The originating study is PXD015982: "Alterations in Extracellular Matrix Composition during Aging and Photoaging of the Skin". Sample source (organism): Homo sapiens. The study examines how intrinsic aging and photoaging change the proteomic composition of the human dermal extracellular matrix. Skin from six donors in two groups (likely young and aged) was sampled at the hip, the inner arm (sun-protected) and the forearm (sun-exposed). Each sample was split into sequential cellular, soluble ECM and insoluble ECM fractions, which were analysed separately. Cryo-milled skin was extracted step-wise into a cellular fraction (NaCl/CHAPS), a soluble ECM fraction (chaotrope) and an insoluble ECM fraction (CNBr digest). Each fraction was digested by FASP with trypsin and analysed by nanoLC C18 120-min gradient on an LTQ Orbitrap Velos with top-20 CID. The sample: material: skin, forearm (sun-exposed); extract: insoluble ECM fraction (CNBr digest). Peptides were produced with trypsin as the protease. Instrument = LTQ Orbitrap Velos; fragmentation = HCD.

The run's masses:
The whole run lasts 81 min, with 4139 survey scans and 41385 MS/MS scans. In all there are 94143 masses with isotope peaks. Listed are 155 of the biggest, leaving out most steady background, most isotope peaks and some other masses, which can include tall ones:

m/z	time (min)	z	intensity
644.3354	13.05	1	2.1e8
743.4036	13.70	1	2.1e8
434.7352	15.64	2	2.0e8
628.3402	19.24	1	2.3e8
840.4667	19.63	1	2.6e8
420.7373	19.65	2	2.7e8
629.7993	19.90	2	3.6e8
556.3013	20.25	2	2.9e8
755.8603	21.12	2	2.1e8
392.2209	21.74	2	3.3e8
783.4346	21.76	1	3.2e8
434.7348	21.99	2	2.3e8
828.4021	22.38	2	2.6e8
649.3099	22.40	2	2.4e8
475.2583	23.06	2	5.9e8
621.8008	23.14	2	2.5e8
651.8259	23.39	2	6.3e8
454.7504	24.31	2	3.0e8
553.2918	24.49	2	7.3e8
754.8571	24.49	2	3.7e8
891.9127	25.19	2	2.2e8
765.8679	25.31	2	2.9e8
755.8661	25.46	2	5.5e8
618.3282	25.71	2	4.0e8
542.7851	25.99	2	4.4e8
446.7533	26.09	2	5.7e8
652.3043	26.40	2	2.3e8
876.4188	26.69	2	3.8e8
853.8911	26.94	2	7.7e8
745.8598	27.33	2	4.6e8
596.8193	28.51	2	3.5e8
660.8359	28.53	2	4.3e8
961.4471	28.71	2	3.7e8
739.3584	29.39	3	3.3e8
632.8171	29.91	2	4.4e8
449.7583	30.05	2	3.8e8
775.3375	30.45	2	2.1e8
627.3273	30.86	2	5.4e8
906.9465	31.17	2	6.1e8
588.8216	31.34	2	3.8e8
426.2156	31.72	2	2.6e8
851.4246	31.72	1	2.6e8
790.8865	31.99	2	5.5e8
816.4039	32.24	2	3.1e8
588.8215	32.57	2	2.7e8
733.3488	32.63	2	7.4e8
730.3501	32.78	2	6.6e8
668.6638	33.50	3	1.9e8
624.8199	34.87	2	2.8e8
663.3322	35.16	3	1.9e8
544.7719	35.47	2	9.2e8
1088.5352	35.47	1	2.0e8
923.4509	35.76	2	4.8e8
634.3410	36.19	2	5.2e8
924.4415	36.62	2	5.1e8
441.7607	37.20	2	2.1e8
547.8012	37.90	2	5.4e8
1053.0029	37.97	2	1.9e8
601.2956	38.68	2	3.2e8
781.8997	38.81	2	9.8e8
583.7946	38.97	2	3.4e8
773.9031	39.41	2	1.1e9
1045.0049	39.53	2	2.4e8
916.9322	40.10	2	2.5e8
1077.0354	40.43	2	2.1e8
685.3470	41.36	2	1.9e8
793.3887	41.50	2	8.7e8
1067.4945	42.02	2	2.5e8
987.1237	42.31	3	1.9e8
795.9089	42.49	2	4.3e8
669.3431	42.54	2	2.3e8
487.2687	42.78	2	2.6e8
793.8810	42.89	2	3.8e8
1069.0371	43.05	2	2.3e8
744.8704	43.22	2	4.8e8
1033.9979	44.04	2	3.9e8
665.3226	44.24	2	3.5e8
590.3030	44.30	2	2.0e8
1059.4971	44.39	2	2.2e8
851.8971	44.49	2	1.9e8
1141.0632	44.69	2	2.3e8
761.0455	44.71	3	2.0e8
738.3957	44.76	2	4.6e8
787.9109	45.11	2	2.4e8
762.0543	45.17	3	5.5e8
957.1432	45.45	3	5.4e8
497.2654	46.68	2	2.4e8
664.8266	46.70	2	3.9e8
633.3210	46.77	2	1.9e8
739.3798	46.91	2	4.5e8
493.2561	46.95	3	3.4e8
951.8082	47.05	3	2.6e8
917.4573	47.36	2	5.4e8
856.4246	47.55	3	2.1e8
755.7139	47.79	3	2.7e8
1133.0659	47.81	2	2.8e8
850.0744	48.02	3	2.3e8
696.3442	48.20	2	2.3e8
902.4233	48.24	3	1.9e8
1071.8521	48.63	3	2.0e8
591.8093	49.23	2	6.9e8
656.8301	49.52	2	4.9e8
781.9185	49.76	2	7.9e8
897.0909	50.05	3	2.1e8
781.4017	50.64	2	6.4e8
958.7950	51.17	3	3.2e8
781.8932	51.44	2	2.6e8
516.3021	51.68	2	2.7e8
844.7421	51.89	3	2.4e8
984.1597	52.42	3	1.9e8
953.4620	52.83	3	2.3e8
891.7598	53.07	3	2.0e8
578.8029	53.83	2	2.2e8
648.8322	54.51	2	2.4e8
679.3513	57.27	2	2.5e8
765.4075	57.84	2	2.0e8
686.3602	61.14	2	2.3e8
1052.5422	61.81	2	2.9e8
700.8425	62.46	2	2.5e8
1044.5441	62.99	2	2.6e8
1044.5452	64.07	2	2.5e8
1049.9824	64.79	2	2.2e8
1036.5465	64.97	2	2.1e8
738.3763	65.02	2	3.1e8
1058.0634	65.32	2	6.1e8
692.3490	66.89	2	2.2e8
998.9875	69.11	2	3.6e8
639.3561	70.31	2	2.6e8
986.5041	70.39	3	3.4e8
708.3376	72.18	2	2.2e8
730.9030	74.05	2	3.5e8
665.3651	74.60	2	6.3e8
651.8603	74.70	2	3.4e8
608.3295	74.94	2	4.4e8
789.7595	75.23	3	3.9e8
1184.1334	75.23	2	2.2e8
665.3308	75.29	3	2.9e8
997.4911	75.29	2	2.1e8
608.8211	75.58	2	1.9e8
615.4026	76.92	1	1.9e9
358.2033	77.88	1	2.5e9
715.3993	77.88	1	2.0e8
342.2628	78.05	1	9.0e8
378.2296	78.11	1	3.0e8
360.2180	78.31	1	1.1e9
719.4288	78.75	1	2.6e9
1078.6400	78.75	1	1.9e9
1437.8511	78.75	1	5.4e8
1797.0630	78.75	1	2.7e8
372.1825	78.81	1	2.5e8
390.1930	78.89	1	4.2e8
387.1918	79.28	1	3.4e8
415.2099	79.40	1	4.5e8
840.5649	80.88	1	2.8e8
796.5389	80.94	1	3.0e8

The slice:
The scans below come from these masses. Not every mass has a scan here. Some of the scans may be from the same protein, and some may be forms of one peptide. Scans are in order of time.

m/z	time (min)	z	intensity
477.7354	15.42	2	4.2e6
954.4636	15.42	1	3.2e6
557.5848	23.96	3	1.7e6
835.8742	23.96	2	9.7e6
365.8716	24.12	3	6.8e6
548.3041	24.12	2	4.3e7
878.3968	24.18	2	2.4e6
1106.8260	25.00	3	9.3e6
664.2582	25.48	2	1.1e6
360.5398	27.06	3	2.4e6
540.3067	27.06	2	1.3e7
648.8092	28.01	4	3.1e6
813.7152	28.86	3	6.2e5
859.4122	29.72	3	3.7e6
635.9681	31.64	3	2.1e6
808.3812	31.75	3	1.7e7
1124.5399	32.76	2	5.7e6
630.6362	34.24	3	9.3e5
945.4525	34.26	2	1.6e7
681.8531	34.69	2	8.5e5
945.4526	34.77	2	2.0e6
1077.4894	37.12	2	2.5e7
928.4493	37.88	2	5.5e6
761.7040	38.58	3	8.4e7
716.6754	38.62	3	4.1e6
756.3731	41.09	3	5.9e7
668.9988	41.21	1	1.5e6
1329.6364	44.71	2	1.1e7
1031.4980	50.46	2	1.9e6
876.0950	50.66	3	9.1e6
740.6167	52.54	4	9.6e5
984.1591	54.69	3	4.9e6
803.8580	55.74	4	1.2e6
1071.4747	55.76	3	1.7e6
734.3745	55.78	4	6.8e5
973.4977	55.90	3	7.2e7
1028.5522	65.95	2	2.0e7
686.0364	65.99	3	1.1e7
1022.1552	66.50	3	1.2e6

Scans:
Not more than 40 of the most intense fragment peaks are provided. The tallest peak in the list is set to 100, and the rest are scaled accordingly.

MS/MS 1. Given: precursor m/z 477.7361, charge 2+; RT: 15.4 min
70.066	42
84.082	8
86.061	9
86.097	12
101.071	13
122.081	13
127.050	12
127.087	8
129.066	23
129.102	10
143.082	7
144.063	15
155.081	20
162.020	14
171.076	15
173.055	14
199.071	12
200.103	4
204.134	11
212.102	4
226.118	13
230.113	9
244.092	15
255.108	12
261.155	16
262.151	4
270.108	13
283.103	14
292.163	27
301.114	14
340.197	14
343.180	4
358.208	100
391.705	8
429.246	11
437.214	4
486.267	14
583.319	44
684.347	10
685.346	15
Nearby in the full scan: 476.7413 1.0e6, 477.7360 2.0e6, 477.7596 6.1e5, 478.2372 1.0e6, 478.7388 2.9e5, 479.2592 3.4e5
Assignment: GDAGAPGAPGGK
P(correct): 0.99
Source protein: Collagen alpha-1(III) chain (COL3A1, P02461)
Fragment assignments:
70.066	imm(P)
84.082	imm(K-17)
101.071	AG-28 internal
127.087	PG-28 internal
129.066	AG internal
129.102	y1-18
155.081	PG internal
173.055	b2
200.103	AGA internal
204.134	y2
212.102	PGG internal
226.118	GAP internal
244.092	b3
261.155	y3
283.103	b4-18
292.163	y7^2
301.114	b4
340.197	y4-18
358.208	y4
429.246	y5
437.214	PGAPGG internal
486.267	y6
583.319	y7

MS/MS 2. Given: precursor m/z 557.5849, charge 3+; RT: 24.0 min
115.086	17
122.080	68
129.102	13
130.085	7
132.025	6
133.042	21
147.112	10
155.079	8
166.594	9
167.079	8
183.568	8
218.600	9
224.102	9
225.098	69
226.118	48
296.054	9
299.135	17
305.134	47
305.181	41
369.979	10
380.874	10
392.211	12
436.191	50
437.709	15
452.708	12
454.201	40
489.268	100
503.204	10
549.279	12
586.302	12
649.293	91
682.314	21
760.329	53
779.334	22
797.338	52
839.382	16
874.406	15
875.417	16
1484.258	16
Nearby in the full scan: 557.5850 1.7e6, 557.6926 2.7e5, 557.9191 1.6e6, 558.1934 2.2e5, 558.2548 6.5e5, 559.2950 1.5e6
Assignment: HSQTIDDPQC(cam)PSGTK
P(correct): 0.99
Source protein: Collagen alpha-1(IV) chain (COL4A1, P02462)
Fragment assignments:
129.102	y1-18
130.085	y1-17
133.042	imm(C(cam))
147.112	y1
218.600	b4-18^2
225.098	b2
226.118	PQ internal
305.181	y3
392.211	y4
436.191	b4-18
437.709	y8^2
454.201	b4
489.268	y5
549.279	b5-18
649.293	y6
682.314	b6
760.329	y7-17
779.334	b7-18
797.338	b7
874.406	y8
875.417	y8 isotope

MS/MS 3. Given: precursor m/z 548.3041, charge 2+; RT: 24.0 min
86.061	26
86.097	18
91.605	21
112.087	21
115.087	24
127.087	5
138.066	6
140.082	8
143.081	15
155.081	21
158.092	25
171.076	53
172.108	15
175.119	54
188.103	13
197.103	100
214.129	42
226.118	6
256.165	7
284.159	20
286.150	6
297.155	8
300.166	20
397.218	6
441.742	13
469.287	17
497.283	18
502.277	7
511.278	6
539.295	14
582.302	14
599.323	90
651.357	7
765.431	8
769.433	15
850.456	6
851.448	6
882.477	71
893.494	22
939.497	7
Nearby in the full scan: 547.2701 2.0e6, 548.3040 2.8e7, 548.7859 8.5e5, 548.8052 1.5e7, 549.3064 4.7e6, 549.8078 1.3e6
Assignment: GRP(ox)GLPGAAGAR
P(correct): 0.90
Source protein: Collagen alpha-1(III) chain (COL3A1, P02461)
Fragment assignments:
86.097	imm(L/I)
112.087	imm(R-17)
115.087	AA-28 internal
127.087	PG-28 internal
143.081	AA internal
155.081	PG internal
158.092	y1-17
171.076	P(ox)G internal
175.119	y1
197.103	b2-17
214.129	b2
226.118	PGA internal
284.159	P(ox)GL internal
286.150	y3-17
297.155	PGAA internal
300.166	y7^2
397.218	b9^2
441.742	y10^2
469.287	a5
497.283	b5
502.277	y6
511.278	y11-17^2
539.295	precursor-18^2
582.302	y7-17
599.323	y7
651.357	b7
769.433	y9
850.456	b10
882.477	y10

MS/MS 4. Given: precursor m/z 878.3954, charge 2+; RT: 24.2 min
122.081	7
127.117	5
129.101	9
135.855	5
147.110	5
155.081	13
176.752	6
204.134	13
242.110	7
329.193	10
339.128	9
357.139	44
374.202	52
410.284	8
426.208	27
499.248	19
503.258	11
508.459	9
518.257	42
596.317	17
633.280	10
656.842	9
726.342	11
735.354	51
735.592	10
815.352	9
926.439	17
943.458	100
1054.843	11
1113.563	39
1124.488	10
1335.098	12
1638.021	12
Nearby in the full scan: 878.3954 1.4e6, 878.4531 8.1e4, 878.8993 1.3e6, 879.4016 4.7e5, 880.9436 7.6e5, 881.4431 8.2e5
Assignment: DGNPGSDGLPGRDGSP(ox)GGK
P(correct): 0.40
Could also be: another sequence or form (confidence 0.60)
Source protein: Collagen alpha-1(III) chain (COL3A1, P02461), if the peptide is right
Fragment assignments:
129.101	y1-18
147.110	y1
155.081	PG internal
204.134	y2
357.139	PGSD internal
374.202	y4
426.208	PGRD internal
518.257	y6
633.280	y7
726.342	y16-18^2
735.354	y16^2
926.439	y10-17
943.458	y10
1113.563	y12

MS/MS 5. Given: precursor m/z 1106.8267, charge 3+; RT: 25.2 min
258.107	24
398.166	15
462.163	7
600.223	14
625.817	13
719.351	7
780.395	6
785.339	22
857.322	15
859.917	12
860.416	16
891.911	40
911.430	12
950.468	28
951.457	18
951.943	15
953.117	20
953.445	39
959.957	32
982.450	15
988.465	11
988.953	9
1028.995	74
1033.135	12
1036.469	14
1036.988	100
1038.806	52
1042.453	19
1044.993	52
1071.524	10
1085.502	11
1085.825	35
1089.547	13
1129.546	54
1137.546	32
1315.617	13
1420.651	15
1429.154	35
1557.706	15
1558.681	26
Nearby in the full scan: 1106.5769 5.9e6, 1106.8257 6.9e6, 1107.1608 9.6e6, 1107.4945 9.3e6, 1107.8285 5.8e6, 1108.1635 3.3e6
Assignment: GM(ox)P(ox)GSP(ox)GGP(ox)GSDGKPGPP(ox)GSQGESGRP(ox)GPP(ox)GPSGPR
P(correct): 0.20
Could also be: GM(ox)P(ox)GSP(ox)GGPGSDGKP(ox)GPP(ox)GSQGESGRP(ox)GPP(ox)GPSGPR (confidence 0.10); another sequence or form (confidence 0.70)
Source protein: Collagen alpha-1(III) chain (COL3A1, P02461), if the peptide is right
Fragment assignments (best match):
258.107	P(ox)GS internal
398.166	b5-64
462.163	b5
625.817	y13^2
780.395	y8
911.430	y19^2
950.468	y10
959.957	y20^2
988.465	y21^2
1036.988	y22^2
1038.806	y34^3
1089.547	y11-17
1129.546	y24^2
1315.617	y28^2
1420.651	y31-17^2
1429.154	y31^2
1557.706	y34^2

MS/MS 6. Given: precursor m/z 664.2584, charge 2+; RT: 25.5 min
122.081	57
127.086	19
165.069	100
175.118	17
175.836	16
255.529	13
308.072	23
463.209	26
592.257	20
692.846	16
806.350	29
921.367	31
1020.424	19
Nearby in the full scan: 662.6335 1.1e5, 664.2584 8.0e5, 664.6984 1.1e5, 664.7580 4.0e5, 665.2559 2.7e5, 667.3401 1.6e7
Assignment: M(ox)C(cam)VDVN(deam)EC(cam)QR
P(correct): 0.95
Source protein: Fibulin-1 (FBLN1, P23142)
Fragment assignments:
175.118	y1
308.072	b2
463.209	y3
592.257	y4
806.350	y6
921.367	y7
1020.424	y8

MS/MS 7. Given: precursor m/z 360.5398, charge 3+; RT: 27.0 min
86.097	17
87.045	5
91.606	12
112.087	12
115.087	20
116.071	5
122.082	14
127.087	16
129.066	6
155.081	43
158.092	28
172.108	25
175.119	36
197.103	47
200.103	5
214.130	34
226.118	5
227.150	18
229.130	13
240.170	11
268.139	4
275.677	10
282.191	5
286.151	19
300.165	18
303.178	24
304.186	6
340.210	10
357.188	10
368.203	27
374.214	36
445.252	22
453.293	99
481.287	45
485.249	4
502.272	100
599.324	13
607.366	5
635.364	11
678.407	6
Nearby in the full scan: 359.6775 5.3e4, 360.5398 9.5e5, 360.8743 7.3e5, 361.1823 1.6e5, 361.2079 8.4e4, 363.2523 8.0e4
Relative to scan 3, this peptide measures about 16.00 Da lighter. The peaks in common include scan 3's b2, y1, y6, y7 and y7^2. Moved by the same mass: scan 3's b5 to 481.287, b7 to 635.364.
Assignment: GRPGLPGAAGAR
P(correct): 0.99
Source protein: Collagen alpha-1(III) chain (COL3A1, P02461)
Fragment assignments:
86.097	imm(L/I)
112.087	imm(R-17)
127.087	PG-28 internal
129.066	GA internal
155.081	PG internal
158.092	y1-17
175.119	y1
197.103	b2-17
200.103	GAA internal
214.130	b2
226.118	PGA internal
229.130	y2-17
286.151	y3-17
300.165	y7^2
303.178	y3
340.210	a4
357.188	y4-17
368.203	b4
374.214	y4
445.252	y5
453.293	a5
481.287	b5
485.249	y6-17
502.272	y6
599.324	y7
607.366	a7
635.364	b7

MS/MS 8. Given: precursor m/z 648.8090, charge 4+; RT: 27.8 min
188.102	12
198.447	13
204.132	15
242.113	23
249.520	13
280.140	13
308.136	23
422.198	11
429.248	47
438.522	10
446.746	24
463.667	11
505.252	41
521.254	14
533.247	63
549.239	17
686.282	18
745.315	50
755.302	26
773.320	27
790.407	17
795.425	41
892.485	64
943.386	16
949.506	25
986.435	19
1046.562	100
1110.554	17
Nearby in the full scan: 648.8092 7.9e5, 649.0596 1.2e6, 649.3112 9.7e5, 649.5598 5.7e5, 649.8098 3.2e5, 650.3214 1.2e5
Assignment: GDRGENGSP(ox)GAP(ox)GAPGHPGPP(ox)GPVGPAGK
P(correct): 0.15
Could also be: GDRGENGSP(ox)GAPGAP(ox)GHPGPP(ox)GPVGPAGK (confidence 0.15); another sequence or form (confidence 0.70)
Source protein: Collagen alpha-1(III) chain (COL3A1, P02461), if the peptide is right
Fragment assignments (best match):
204.132	y2
242.113	P(ox)GA internal
422.198	PGPP(ox)G internal
429.248	y5
446.746	y10^2
533.247	P(ox)GAPGH internal
686.282	b7
745.315	a8
755.302	b8-18
773.320	b8
795.425	y9
892.485	y10
943.386	b10
949.506	y11
1046.562	y12

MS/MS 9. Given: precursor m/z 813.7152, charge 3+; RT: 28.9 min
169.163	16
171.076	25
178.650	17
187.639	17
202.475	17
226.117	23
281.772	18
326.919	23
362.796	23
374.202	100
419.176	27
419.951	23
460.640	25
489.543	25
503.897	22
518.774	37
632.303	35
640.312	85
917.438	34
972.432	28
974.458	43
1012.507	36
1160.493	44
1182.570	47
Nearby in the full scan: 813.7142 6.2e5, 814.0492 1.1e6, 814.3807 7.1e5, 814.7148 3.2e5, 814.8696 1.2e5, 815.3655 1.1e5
Assignment: GEP(ox)GPQGHAGAQGPP(ox)GPP(ox)GINGSP(ox)GGK
P(correct): 0.35
Could also be: another sequence or form (confidence 0.65)
Source protein: Collagen alpha-1(III) chain (COL3A1, P02461), if the peptide is right
Fragment assignments:
171.076	P(ox)G internal
226.117	PQ internal
374.202	y4
632.303	y7
640.312	y14^2
1012.507	y11
1160.493	b13
1182.570	y13

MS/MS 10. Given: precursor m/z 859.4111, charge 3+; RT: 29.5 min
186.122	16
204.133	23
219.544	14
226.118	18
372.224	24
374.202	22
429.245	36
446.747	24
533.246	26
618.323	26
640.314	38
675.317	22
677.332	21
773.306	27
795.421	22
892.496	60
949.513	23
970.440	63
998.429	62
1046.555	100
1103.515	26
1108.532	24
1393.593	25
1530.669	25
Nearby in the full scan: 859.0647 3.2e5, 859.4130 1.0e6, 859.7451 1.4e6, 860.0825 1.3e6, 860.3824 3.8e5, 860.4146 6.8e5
Assignment: GDRGENGSPGAP(ox)GAPGHPGPP(ox)GPVGPAGK
P(correct): 0.15
Could also be: GDRGENGSPGAPGAP(ox)GHPGPP(ox)GPVGPAGK (confidence 0.15); another sequence or form (confidence 0.70)
Source protein: Collagen alpha-1(III) chain (COL3A1, P02461), if the peptide is right
Fragment assignments (best match):
186.122	y2-18
204.133	y2
226.118	PGA internal
372.224	y4
429.245	y5
446.747	y10^2
533.246	P(ox)GAPGH internal
773.306	b8
795.421	y9
892.496	y10
949.513	y11
998.429	b11
1046.555	y12
1393.593	b16
1530.669	b17

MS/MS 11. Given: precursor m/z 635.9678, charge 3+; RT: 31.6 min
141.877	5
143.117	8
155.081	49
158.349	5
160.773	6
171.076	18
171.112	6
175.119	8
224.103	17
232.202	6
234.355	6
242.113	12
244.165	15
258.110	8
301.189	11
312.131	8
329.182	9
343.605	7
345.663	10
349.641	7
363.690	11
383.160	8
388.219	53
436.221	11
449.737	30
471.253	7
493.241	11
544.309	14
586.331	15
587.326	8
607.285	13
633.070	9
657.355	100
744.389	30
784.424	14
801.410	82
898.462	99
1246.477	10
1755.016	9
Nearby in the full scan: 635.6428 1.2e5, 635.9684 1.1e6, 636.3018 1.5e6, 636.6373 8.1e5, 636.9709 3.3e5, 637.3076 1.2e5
Assignment: DGPP(ox)GPAGNTGAPGSP(ox)GVSGPK
P(correct): 0.35
Could also be: another sequence or form (confidence 0.65)
Source protein: Collagen alpha-1(III) chain (COL3A1, P02461), if the peptide is right
Fragment assignments:
155.081	GP internal
171.076	P(ox)G internal
242.113	a3
244.165	y2
258.110	GSP(ox) internal
301.189	y3
329.182	y7^2
363.690	y8-18^2
383.160	b4
388.219	y4
436.221	PP(ox)GPA internal
449.737	y10^2
493.241	PP(ox)GPAG internal
544.309	y6
657.355	y7
744.389	y8
801.410	y9
898.462	y10

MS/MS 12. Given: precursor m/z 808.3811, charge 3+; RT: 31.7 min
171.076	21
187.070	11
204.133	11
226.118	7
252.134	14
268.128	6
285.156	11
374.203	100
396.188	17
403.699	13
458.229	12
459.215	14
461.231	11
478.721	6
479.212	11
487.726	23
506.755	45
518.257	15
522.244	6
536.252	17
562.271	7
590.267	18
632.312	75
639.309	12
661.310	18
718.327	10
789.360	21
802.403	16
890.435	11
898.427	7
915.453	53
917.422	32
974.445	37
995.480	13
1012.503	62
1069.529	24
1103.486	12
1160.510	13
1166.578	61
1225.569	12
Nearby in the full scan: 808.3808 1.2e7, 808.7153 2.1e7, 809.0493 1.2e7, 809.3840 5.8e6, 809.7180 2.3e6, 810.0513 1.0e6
Assignment: GEP(ox)GPQGHAGAQGPPGPP(ox)GINGSP(ox)GGK
P(correct): 0.70
Could also be: another sequence or form (confidence 0.30)
Source protein: Collagen alpha-1(III) chain (COL3A1, P02461), if the peptide is right
Fragment assignments:
171.076	P(ox)G internal
187.070	b2
204.133	y2
226.118	PQ internal
252.134	GPP internal
268.128	P(ox)GP internal
285.156	GIN internal
374.203	y4
396.188	P(ox)GPQ internal
458.229	y10^2
461.231	y5
479.212	b11-18^2
506.755	y11^2
518.257	y6
590.267	P(ox)GPQGH internal
802.403	y9
898.427	y10-17
915.453	y10
995.480	y11-17
1012.503	y11
1069.529	y12
1103.486	b12
1160.510	b13
1166.578	y13

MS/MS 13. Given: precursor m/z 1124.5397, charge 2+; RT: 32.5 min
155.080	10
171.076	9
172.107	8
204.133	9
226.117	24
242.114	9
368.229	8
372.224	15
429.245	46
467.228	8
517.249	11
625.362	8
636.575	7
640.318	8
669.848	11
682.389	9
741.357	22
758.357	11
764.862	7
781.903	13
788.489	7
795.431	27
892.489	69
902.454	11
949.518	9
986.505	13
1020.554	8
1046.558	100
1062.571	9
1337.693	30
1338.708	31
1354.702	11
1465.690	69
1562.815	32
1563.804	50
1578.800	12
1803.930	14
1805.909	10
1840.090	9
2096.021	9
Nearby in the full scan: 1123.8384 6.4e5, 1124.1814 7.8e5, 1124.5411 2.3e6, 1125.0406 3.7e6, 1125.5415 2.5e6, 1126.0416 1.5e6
Assignment: GENGSP(ox)GAPGAPGHPGPP(ox)GPVGPAGK
P(correct): 0.35
Could also be: another sequence or form (confidence 0.65)
Source protein: Collagen alpha-1(III) chain (COL3A1, P02461), if the peptide is right
Fragment assignments:
155.080	PG internal
171.076	P(ox)G internal
204.133	y2
226.117	GAP internal
242.114	P(ox)GA internal
372.224	y4
429.245	y5
467.228	P(ox)GAPGA internal
517.249	PGAPGH internal
625.362	y7
682.389	y8
781.903	y18^2
795.431	y9
892.489	y10
902.454	y21^2
949.518	y11
1046.558	y12
1337.693	y15
1338.708	y15 isotope
1562.815	y18
1803.930	y21

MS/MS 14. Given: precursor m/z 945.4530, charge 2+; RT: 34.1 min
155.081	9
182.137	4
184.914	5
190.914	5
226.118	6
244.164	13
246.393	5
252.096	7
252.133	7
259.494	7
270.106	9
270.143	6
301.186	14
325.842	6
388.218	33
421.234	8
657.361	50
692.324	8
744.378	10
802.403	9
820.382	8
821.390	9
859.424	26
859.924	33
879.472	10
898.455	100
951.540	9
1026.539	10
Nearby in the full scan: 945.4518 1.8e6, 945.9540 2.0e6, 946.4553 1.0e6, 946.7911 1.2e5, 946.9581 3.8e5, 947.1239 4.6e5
Assignment: DGPPGPAGNTGAPGSP(ox)GVSGPK
P(correct): 0.35
Could also be: another sequence or form (confidence 0.65)
Source protein: Collagen alpha-1(III) chain (COL3A1, P02461), if the peptide is right
Fragment assignments:
155.081	GP internal
226.118	GPA internal
244.164	y2
252.096	b3-18
252.133	GPP internal
270.106	b3
270.143	P(ox)GV internal
301.186	y3
388.218	y4
657.361	y7
744.378	y8
859.424	y20^2
859.924	y20^2 isotope
898.455	y10

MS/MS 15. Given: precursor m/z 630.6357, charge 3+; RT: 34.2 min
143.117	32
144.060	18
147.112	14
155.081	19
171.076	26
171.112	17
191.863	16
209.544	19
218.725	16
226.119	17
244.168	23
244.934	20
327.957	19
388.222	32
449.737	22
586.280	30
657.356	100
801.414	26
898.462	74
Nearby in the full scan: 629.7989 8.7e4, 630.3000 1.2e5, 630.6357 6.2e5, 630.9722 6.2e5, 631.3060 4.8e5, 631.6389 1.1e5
Assignment: DGPPGPAGNTGAPGSP(ox)GVSGPK
P(correct): 0.40
Could also be: another sequence or form (confidence 0.60)
Source protein: Collagen alpha-1(III) chain (COL3A1, P02461), if the peptide is right
Fragment assignments:
147.112	y1
155.081	GP internal
171.076	P(ox)G internal
226.119	GPA internal
244.168	y2
388.222	y4
449.737	y10^2
657.356	y7
801.414	y9
898.462	y10

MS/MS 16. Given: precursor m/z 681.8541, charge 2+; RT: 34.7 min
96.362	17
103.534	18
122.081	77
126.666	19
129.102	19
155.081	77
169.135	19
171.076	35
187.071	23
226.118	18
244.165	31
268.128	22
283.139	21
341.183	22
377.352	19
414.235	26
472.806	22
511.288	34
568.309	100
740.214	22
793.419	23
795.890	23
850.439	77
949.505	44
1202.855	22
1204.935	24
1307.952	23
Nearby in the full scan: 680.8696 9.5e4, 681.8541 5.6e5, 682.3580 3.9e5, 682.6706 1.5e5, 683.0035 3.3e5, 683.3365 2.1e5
Assignment: GEGGIVGPQGPP(ox)GPK
P(correct): 0.70
Could also be: another sequence or form (confidence 0.30)
Source protein: Collagen alpha-1(VIII) chain (COL8A1, P27658), if the peptide is right
Fragment assignments:
129.102	y1-18
155.081	GP internal
171.076	P(ox)G internal
187.071	b2
226.118	PQ internal
244.165	y2
268.128	GPP(ox) internal
283.139	GPQ internal
414.235	y4
511.288	y5
568.309	y6
793.419	y8
850.439	y9
949.505	y10

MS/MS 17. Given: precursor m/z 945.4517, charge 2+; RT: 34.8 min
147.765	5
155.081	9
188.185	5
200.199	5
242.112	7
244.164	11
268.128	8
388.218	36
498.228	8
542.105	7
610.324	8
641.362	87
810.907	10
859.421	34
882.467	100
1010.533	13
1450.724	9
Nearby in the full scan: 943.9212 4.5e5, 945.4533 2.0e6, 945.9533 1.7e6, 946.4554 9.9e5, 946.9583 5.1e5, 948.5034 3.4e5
Assignment: DGPP(ox)GPAGNTGAPGSPGVSGPK
P(correct): 0.40
Could also be: another sequence or form (confidence 0.60)
Source protein: Collagen alpha-1(III) chain (COL3A1, P02461), if the peptide is right
Fragment assignments:
155.081	GP internal
242.112	a3
244.164	y2
268.128	GPP(ox) internal
388.218	y4
498.228	PAGNTG internal
641.362	y7
810.907	y19^2
859.421	y20^2
882.467	y10
1010.533	y12
1450.724	y17

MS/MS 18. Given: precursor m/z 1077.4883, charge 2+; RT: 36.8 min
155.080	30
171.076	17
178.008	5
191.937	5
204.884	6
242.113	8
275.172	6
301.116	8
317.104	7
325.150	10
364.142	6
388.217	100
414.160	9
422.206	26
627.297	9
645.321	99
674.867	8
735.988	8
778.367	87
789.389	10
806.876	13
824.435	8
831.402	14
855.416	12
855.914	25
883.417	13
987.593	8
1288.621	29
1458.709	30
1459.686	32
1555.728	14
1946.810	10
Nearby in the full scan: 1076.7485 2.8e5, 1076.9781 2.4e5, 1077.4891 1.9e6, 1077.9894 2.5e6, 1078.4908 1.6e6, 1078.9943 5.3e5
Assignment: GSDGQPGPP(ox)GPP(ox)GTAGFP(ox)GSP(ox)GAK
P(correct): 0.35
Could also be: another sequence or form (confidence 0.65)
Source protein: Collagen alpha-1(III) chain (COL3A1, P02461), if the peptide is right
Fragment assignments:
155.080	PG internal
171.076	P(ox)G internal
242.113	P(ox)GA internal
275.172	y3
301.116	DGQ internal
317.104	b4
325.150	GPP(ox)G internal
388.217	y4
422.206	PGPP(ox)G internal
627.297	y7-18
645.321	y7
778.367	y17^2
806.876	y18^2
831.402	y9-18
855.416	y19^2
1288.621	y14
1458.709	y16
1555.728	y17

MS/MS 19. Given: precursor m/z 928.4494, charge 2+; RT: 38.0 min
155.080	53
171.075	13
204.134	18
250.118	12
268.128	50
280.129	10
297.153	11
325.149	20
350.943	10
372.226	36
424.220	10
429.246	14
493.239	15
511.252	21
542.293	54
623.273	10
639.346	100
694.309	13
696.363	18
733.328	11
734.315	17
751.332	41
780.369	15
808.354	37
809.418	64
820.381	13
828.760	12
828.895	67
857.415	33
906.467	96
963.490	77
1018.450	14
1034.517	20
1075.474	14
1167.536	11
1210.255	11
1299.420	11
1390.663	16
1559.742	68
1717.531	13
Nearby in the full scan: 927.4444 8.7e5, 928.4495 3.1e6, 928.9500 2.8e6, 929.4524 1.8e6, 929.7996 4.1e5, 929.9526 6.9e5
Assignment: VGPP(ox)GSNGNPGPP(ox)GPPGPSGK
P(correct): 0.35
Could also be: another sequence or form (confidence 0.65)
Source protein: Collagen alpha-1(II) chain (COL2A1, P02458), if the peptide is right
Fragment assignments:
155.080	GP internal
171.075	P(ox)G internal
204.134	y2
268.128	GPP(ox) internal
325.149	GPP(ox)G internal
424.220	b5
493.239	b6-18
511.252	b6
542.293	y6
639.346	y7
696.363	y8
809.418	y9
906.467	y10
963.490	y11

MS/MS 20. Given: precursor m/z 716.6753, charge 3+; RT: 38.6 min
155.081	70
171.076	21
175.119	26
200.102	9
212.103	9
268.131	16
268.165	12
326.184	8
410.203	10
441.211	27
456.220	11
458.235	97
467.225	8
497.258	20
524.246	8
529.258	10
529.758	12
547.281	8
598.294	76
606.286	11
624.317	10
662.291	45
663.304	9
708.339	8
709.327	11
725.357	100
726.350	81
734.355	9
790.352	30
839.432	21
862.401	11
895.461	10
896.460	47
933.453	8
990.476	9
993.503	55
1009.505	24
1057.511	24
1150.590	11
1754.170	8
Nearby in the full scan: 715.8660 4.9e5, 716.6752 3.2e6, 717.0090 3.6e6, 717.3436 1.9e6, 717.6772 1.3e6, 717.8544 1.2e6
Assignment: GAAGPP(ox)GPP(ox)GAAGTPGLQGM(ox)PGER
P(correct): 0.65
Could also be: another sequence or form (confidence 0.35)
Source protein: Collagen alpha-1(III) chain (COL3A1, P02461), if the peptide is right
Fragment assignments:
175.119	y1
200.102	b3
268.131	GPP(ox) internal
268.165	PGL internal
410.203	PP(ox)GAA internal
441.211	y4-17
458.235	y4
467.225	b6
497.258	y10-64^2
524.246	b7
529.258	y10^2
529.758	y10^2 isotope
598.294	y6-64
662.291	y6
726.350	y7-64
790.352	y7
839.432	y8-64
862.401	b11
896.460	y9-64
993.503	y10-64
1057.511	y10

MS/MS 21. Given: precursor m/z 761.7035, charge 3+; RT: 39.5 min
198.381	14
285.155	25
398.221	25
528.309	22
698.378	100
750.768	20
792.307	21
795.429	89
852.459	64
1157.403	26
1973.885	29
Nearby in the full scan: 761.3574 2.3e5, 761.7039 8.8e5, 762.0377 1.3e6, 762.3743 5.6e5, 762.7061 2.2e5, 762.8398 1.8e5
Assignment: GEGGPP(ox)GVAGPP(ox)GGSGPAGPP(ox)GPQGVK
P(correct): 0.25
Could also be: another sequence or form (confidence 0.75)
Source protein: Collagen alpha-1(III) chain (COL3A1, P02461), if the peptide is right
Fragment assignments:
285.155	QGV internal
398.221	y8^2
528.309	y5
698.378	y7
795.429	y8
852.459	y9

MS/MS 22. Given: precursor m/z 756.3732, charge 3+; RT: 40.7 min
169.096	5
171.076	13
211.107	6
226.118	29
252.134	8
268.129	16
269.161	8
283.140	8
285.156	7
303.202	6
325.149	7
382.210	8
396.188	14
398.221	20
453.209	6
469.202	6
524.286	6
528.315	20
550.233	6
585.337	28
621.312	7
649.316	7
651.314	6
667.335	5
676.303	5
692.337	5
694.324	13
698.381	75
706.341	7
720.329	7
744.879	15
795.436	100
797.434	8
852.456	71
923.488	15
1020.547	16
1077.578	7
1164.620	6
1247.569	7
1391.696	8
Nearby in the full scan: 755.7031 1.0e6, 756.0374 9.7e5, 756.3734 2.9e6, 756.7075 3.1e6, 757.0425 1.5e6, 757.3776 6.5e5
Assignment: GEGGPPGVAGPP(ox)GGSGPAGPP(ox)GPQGVK
P(correct): 0.70
Could also be: another sequence or form (confidence 0.30)
Source protein: Collagen alpha-1(III) chain (COL3A1, P02461), if the peptide is right
Fragment assignments:
169.096	PA internal
171.076	P(ox)G internal
211.107	PP(ox) internal
226.118	PQ internal
252.134	GPP internal
268.129	GPP(ox) internal
283.140	GPQ internal
285.156	QGV internal
303.202	y3
325.149	GPP(ox)G internal
382.210	PQGV internal
396.188	P(ox)GPQ internal
398.221	y8^2
453.209	P(ox)GPQG internal
469.202	PP(ox)GGSG internal
528.315	y5
585.337	y6
651.314	b8
698.381	y7
744.879	y17^2
795.436	y8
852.456	y9
923.488	y10
1020.547	y11
1077.578	y12
1164.620	y13
1247.569	b16
1391.696	y16

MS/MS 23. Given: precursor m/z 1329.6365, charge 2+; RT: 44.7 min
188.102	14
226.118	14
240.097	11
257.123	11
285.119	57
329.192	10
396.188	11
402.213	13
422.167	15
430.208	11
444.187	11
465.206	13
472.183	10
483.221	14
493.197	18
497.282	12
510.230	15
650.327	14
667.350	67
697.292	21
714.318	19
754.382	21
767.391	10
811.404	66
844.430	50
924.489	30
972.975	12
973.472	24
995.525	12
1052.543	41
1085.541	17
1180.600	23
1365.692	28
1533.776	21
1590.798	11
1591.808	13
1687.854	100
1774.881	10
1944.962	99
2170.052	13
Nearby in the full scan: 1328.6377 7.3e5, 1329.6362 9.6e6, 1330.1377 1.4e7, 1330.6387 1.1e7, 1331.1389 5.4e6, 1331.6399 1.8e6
Assignment: GFP(ox)GNPGAP(ox)GSPGPAGQQGAIGSP(ox)GPAGPR
P(correct): 0.70
Could also be: another sequence or form (confidence 0.30)
Source protein: Collagen alpha-1(III) chain (COL3A1, P02461), if the peptide is right
Fragment assignments:
226.118	PGA internal
257.123	QQ internal
285.119	P(ox)GN internal
329.192	y3
396.188	PGAP(ox)G internal
472.183	b5-17
483.221	PGAP(ox)GS internal
497.282	y5
510.230	P(ox)GNPGA internal
650.327	y7-17
667.350	y7
697.292	b8-17
714.318	b8
754.382	y8
767.391	y17^2
811.404	y9
844.430	y19^2
924.489	y10
972.975	y22^2
973.472	y22^2 isotope
995.525	y11
1052.543	y12
1085.541	y25^2
1180.600	y13
1365.692	y15
1533.776	y17
1590.798	y18
1591.808	y18 isotope
1687.854	y19
1774.881	y20
1944.962	y22
2170.052	y25

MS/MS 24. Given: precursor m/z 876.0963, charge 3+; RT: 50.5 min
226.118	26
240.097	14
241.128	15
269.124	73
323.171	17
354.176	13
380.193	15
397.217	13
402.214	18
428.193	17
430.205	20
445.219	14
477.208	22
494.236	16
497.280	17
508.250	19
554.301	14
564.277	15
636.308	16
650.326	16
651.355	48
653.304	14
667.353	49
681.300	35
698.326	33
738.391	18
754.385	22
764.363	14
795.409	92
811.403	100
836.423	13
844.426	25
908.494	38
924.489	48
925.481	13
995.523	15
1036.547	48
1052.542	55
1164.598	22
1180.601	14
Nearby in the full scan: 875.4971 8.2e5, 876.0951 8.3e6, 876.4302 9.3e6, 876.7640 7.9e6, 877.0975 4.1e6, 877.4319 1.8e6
Assignment: GFPGNPGAPGSPGPAGQQGAIGSP(ox)GPAGPR
P(correct): 0.35
Could also be: another sequence or form (confidence 0.65)
Source protein: Collagen alpha-1(III) chain (COL3A1, P02461), if the peptide is right
Fragment assignments:
226.118	PGA internal
269.124	PGN internal
323.171	PGAP internal
354.176	PAGQ internal
380.193	PGAPG internal
494.236	PGNPGA internal
497.280	y5
508.250	PGPAGQ internal
554.301	y6
650.326	y7-17
667.353	y7
681.300	b8-17
698.326	b8
754.385	y8
811.403	y9
844.426	y19^2
924.489	y10
995.523	y11
1052.542	y12
1180.601	y13

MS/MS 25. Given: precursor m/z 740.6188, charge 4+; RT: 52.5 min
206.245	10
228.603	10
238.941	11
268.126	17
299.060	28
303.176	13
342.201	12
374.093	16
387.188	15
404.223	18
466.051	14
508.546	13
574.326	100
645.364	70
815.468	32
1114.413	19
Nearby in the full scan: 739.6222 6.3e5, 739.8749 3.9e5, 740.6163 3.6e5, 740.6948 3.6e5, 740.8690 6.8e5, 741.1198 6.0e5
Assignment: GDAGQP(ox)GEKGSP(ox)GAQGPP(ox)GAP(ox)GPLGIAGITGAR
P(correct): 0.25
Could also be: another sequence or form (confidence 0.75)
Source protein: Collagen alpha-1(III) chain (COL3A1, P02461), if the peptide is right
Fragment assignments:
268.126	GPP(ox) internal
303.176	y3
404.223	y4
574.326	y6
645.364	y7
815.468	y9

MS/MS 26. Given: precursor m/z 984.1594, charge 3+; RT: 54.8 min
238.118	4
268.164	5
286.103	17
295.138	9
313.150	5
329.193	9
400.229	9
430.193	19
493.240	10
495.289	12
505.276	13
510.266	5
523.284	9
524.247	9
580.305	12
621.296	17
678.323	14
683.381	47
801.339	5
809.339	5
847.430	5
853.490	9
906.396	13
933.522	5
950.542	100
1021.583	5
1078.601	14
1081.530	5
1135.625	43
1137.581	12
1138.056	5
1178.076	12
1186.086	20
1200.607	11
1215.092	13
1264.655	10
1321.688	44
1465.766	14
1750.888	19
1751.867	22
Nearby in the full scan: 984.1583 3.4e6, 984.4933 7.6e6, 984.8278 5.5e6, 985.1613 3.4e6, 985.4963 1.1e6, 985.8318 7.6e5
Assignment: none found

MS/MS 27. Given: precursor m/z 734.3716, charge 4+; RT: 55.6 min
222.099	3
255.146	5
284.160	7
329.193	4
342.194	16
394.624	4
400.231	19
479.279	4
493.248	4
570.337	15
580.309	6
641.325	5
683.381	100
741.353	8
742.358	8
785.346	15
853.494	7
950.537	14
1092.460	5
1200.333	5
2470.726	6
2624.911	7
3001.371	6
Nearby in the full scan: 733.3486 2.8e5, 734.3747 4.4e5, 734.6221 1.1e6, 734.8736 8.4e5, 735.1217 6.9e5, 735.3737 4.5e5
Assignment: GPTGPIGPP(ox)GPAGQP(ox)GDKGEGGAPGLP(ox)GIAGPR
P(correct): 0.30
Could also be: another sequence or form (confidence 0.70)
Source protein: Collagen alpha-1(III) chain (COL3A1, P02461), if the peptide is right
Fragment assignments:
255.146	y2-17
284.160	GLP(ox) internal
329.193	y3
342.194	y7^2
400.231	y4
570.337	y6
580.309	b7
683.381	y7
853.494	y9
950.537	y10

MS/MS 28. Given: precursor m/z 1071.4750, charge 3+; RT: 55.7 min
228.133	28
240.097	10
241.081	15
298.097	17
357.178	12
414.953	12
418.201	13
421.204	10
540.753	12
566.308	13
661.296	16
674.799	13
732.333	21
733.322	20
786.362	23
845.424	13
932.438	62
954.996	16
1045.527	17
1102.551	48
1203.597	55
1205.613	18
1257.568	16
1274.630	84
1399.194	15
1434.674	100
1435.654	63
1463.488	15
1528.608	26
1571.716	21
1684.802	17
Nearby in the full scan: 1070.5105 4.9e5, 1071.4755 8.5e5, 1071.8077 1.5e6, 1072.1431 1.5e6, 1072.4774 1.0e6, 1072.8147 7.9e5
Assignment: VQEQC(cam)C(cam)HSQLEELHC(cam)ATGISLANEQDR
P(correct): 0.99
Source protein: Fibulin-1 (FBLN1, P23142)
Fragment assignments:
228.133	b2
298.097	C(cam)H internal
357.178	b3
418.201	y3
661.296	y5
732.333	y6
786.362	y14^2
845.424	y7
932.438	y8
1045.527	y9
1102.551	y10
1203.597	y11
1274.630	y12
1434.674	y13
1528.608	b12
1571.716	y14
1684.802	y15

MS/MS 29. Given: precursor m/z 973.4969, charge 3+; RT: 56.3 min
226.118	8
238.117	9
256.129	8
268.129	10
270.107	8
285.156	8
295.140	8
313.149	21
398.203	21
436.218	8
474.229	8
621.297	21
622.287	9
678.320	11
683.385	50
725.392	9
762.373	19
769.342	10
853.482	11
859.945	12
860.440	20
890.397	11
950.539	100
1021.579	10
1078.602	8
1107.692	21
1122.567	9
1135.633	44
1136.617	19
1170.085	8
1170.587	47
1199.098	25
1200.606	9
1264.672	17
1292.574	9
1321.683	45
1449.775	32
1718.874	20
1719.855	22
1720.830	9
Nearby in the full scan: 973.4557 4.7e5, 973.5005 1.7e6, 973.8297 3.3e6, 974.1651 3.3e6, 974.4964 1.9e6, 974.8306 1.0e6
Assignment: GPTGPIGPP(ox)GPAGQPGDKGEGGAPGLP(ox)GIAGPR
P(correct): 0.30
Could also be: another sequence or form (confidence 0.70)
Source protein: Collagen alpha-1(III) chain (COL3A1, P02461), if the peptide is right
Fragment assignments:
226.118	QP internal
238.117	b3-18
256.129	b3
268.129	GPP(ox) internal
270.107	PGD internal
285.156	a4
295.140	b4-18
313.149	b4
398.203	PGDK internal
436.218	PP(ox)GPA internal
683.385	y7
725.392	y16^2
853.482	y9
859.945	y19^2
860.440	y19^2 isotope
950.539	y10
1021.579	y11
1078.602	y12
1135.633	y13
1170.085	y26^2
1200.606	b14
1264.672	y14
1321.683	y15
1449.775	y16
1718.874	y19

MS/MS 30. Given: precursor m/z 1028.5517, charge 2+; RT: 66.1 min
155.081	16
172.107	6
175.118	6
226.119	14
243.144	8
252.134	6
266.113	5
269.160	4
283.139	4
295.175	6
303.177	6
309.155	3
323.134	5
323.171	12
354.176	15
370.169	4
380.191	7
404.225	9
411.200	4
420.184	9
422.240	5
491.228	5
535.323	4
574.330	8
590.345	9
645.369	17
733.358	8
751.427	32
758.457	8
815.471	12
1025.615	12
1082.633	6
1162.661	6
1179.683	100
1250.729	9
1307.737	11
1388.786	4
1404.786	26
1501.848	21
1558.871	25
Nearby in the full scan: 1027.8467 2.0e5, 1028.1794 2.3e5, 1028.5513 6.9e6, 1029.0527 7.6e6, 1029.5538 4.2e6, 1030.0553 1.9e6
Assignment: GSPGAQGPPGAPGPLGIAGITGAR
P(correct): 0.99
Source protein: Collagen alpha-1(III) chain (COL3A1, P02461)
Fragment assignments:
155.081	PG internal
175.118	y1
226.119	PGA internal
252.134	GPP internal
283.139	QGP internal
303.177	y3
309.155	GPPG internal
323.171	PPGA internal
354.176	PGAQ internal
370.169	b5
380.191	QGPP internal
404.225	y4
411.200	PGAQG internal
422.240	PGPLG internal
535.323	PGPLGI internal
574.330	y6
590.345	y13^2
645.369	y7
751.427	y17^2
758.457	y8
815.471	y9
1025.615	y11
1082.633	y12
1162.661	y13-17
1179.683	y13
1250.729	y14
1307.737	y15
1404.786	y16
1501.848	y17
1558.871	y18

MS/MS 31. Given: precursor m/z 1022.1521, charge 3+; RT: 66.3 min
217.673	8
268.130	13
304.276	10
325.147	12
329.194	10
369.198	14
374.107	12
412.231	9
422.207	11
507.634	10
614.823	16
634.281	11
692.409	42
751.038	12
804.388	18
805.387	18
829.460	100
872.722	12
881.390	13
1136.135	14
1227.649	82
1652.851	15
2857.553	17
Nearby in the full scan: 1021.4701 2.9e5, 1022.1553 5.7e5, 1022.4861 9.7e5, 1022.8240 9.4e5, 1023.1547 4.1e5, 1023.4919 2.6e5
Assignment: GFP(ox)GP(ox)P(ox)GPDGLPGSMGPP(ox)GTPSVDHGFLVTR
P(correct): 0.15
Could also be: GFP(ox)GPP(ox)GPDGLP(ox)GSMGP(ox)PGTPSVDHGFLVTR (confidence 0.15); another sequence or form (confidence 0.70)
Source protein: Collagen alpha-1(IV) chain (COL4A1, P02462), if the peptide is right
Fragment assignments (best match):
268.130	P(ox)GP internal
692.409	y6
829.460	y7
1227.649	y11
1652.851	y16

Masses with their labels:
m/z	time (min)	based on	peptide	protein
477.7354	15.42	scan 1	GDAGAPGAPGGK	COL3A1
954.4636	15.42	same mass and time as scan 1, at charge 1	GDAGAPGAPGGK	COL3A1
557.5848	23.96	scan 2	HSQTIDDPQC(cam)PSGTK	COL4A1
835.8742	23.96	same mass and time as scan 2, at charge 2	HSQTIDDPQC(cam)PSGTK	COL4A1
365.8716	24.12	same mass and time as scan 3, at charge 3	GRP(ox)GLPGAAGAR	COL3A1
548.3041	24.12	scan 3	GRP(ox)GLPGAAGAR	COL3A1
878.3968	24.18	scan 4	DGNPGSDGLPGRDGSP(ox)GGK (only a guess)	COL3A1, if the peptide is right
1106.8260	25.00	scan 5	GM(ox)P(ox)GSP(ox)GGP(ox)GSDGKPGPP(ox)GSQGESGRP(ox)GPP(ox)GPSGPR (only a guess)	COL3A1, if the peptide is right
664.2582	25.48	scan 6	M(ox)C(cam)VDVN(deam)EC(cam)QR	FBLN1
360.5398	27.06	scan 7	GRPGLPGAAGAR	COL3A1
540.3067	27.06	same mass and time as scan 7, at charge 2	GRPGLPGAAGAR	COL3A1
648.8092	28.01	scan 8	GDRGENGSP(ox)GAP(ox)GAPGHPGPP(ox)GPVGPAGK (only a guess)	COL3A1, if the peptide is right
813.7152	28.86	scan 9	GEP(ox)GPQGHAGAQGPP(ox)GPP(ox)GINGSP(ox)GGK (only a guess)	COL3A1, if the peptide is right
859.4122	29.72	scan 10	GDRGENGSPGAP(ox)GAPGHPGPP(ox)GPVGPAGK (only a guess)	COL3A1, if the peptide is right
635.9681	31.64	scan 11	DGPP(ox)GPAGNTGAPGSP(ox)GVSGPK (only a guess)	COL3A1, if the peptide is right
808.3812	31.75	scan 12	GEP(ox)GPQGHAGAQGPPGPP(ox)GINGSP(ox)GGK (uncertain)	COL3A1, if the peptide is right
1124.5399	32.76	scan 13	GENGSP(ox)GAPGAPGHPGPP(ox)GPVGPAGK (only a guess)	COL3A1, if the peptide is right
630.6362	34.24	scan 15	DGPPGPAGNTGAPGSP(ox)GVSGPK (only a guess)	COL3A1, if the peptide is right
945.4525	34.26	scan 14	DGPPGPAGNTGAPGSP(ox)GVSGPK (only a guess)	COL3A1, if the peptide is right
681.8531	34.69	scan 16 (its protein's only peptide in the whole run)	GEGGIVGPQGPP(ox)GPK (uncertain)	COL8A1, if the peptide is right (rests on one peptide)
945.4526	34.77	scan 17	DGPP(ox)GPAGNTGAPGSPGVSGPK (only a guess)	COL3A1, if the peptide is right
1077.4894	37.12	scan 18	GSDGQPGPP(ox)GPP(ox)GTAGFP(ox)GSP(ox)GAK (only a guess)	COL3A1, if the peptide is right
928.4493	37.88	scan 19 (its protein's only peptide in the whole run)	VGPP(ox)GSNGNPGPP(ox)GPPGPSGK (only a guess)	COL2A1, if the peptide is right (rests on one peptide)
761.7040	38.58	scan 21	GEGGPP(ox)GVAGPP(ox)GGSGPAGPP(ox)GPQGVK (only a guess)	COL3A1, if the peptide is right
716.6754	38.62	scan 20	GAAGPP(ox)GPP(ox)GAAGTPGLQGM(ox)PGER (uncertain)	COL3A1, if the peptide is right
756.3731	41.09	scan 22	GEGGPPGVAGPP(ox)GGSGPAGPP(ox)GPQGVK (uncertain)	COL3A1, if the peptide is right
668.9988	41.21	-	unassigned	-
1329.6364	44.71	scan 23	GFP(ox)GNPGAP(ox)GSPGPAGQQGAIGSP(ox)GPAGPR (uncertain)	COL3A1, if the peptide is right
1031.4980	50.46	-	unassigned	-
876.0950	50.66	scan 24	GFPGNPGAPGSPGPAGQQGAIGSP(ox)GPAGPR (only a guess)	COL3A1, if the peptide is right
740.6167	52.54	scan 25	GDAGQP(ox)GEKGSP(ox)GAQGPP(ox)GAP(ox)GPLGIAGITGAR (only a guess)	COL3A1, if the peptide is right
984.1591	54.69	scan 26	unassigned	-
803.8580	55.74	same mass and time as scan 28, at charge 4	VQEQC(cam)C(cam)HSQLEELHC(cam)ATGISLANEQDR	FBLN1
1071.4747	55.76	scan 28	VQEQC(cam)C(cam)HSQLEELHC(cam)ATGISLANEQDR	FBLN1
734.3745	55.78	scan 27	GPTGPIGPP(ox)GPAGQP(ox)GDKGEGGAPGLP(ox)GIAGPR (only a guess)	COL3A1, if the peptide is right
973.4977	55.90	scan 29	GPTGPIGPP(ox)GPAGQPGDKGEGGAPGLP(ox)GIAGPR (only a guess)	COL3A1, if the peptide is right
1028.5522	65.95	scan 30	GSPGAQGPPGAPGPLGIAGITGAR	COL3A1
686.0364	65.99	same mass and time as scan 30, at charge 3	GSPGAQGPPGAPGPLGIAGITGAR	COL3A1
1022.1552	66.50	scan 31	GFP(ox)GP(ox)P(ox)GPDGLPGSMGPP(ox)GTPSVDHGFLVTR (only a guess)	COL4A1, if the peptide is right

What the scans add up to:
- Scans 1, 3, 7 and 30: 3 peptides of Collagen alpha-1(III) chain (COL3A1, P02461). These scans cover residues 309-320, 663-674 and 933-956 of its 1466 residues. Scans 4, 5, 8, 9, 10, 11, 12, 13, 14, 15, 17, 18, 20, 21, 22, 23, 24, 25, 27 and 29 may belong here too.
- Scans 6 and 28: 2 peptides of Fibulin-1 (FBLN1, P23142). These scans cover residues 64-90 and 396-405 of its 703 residues.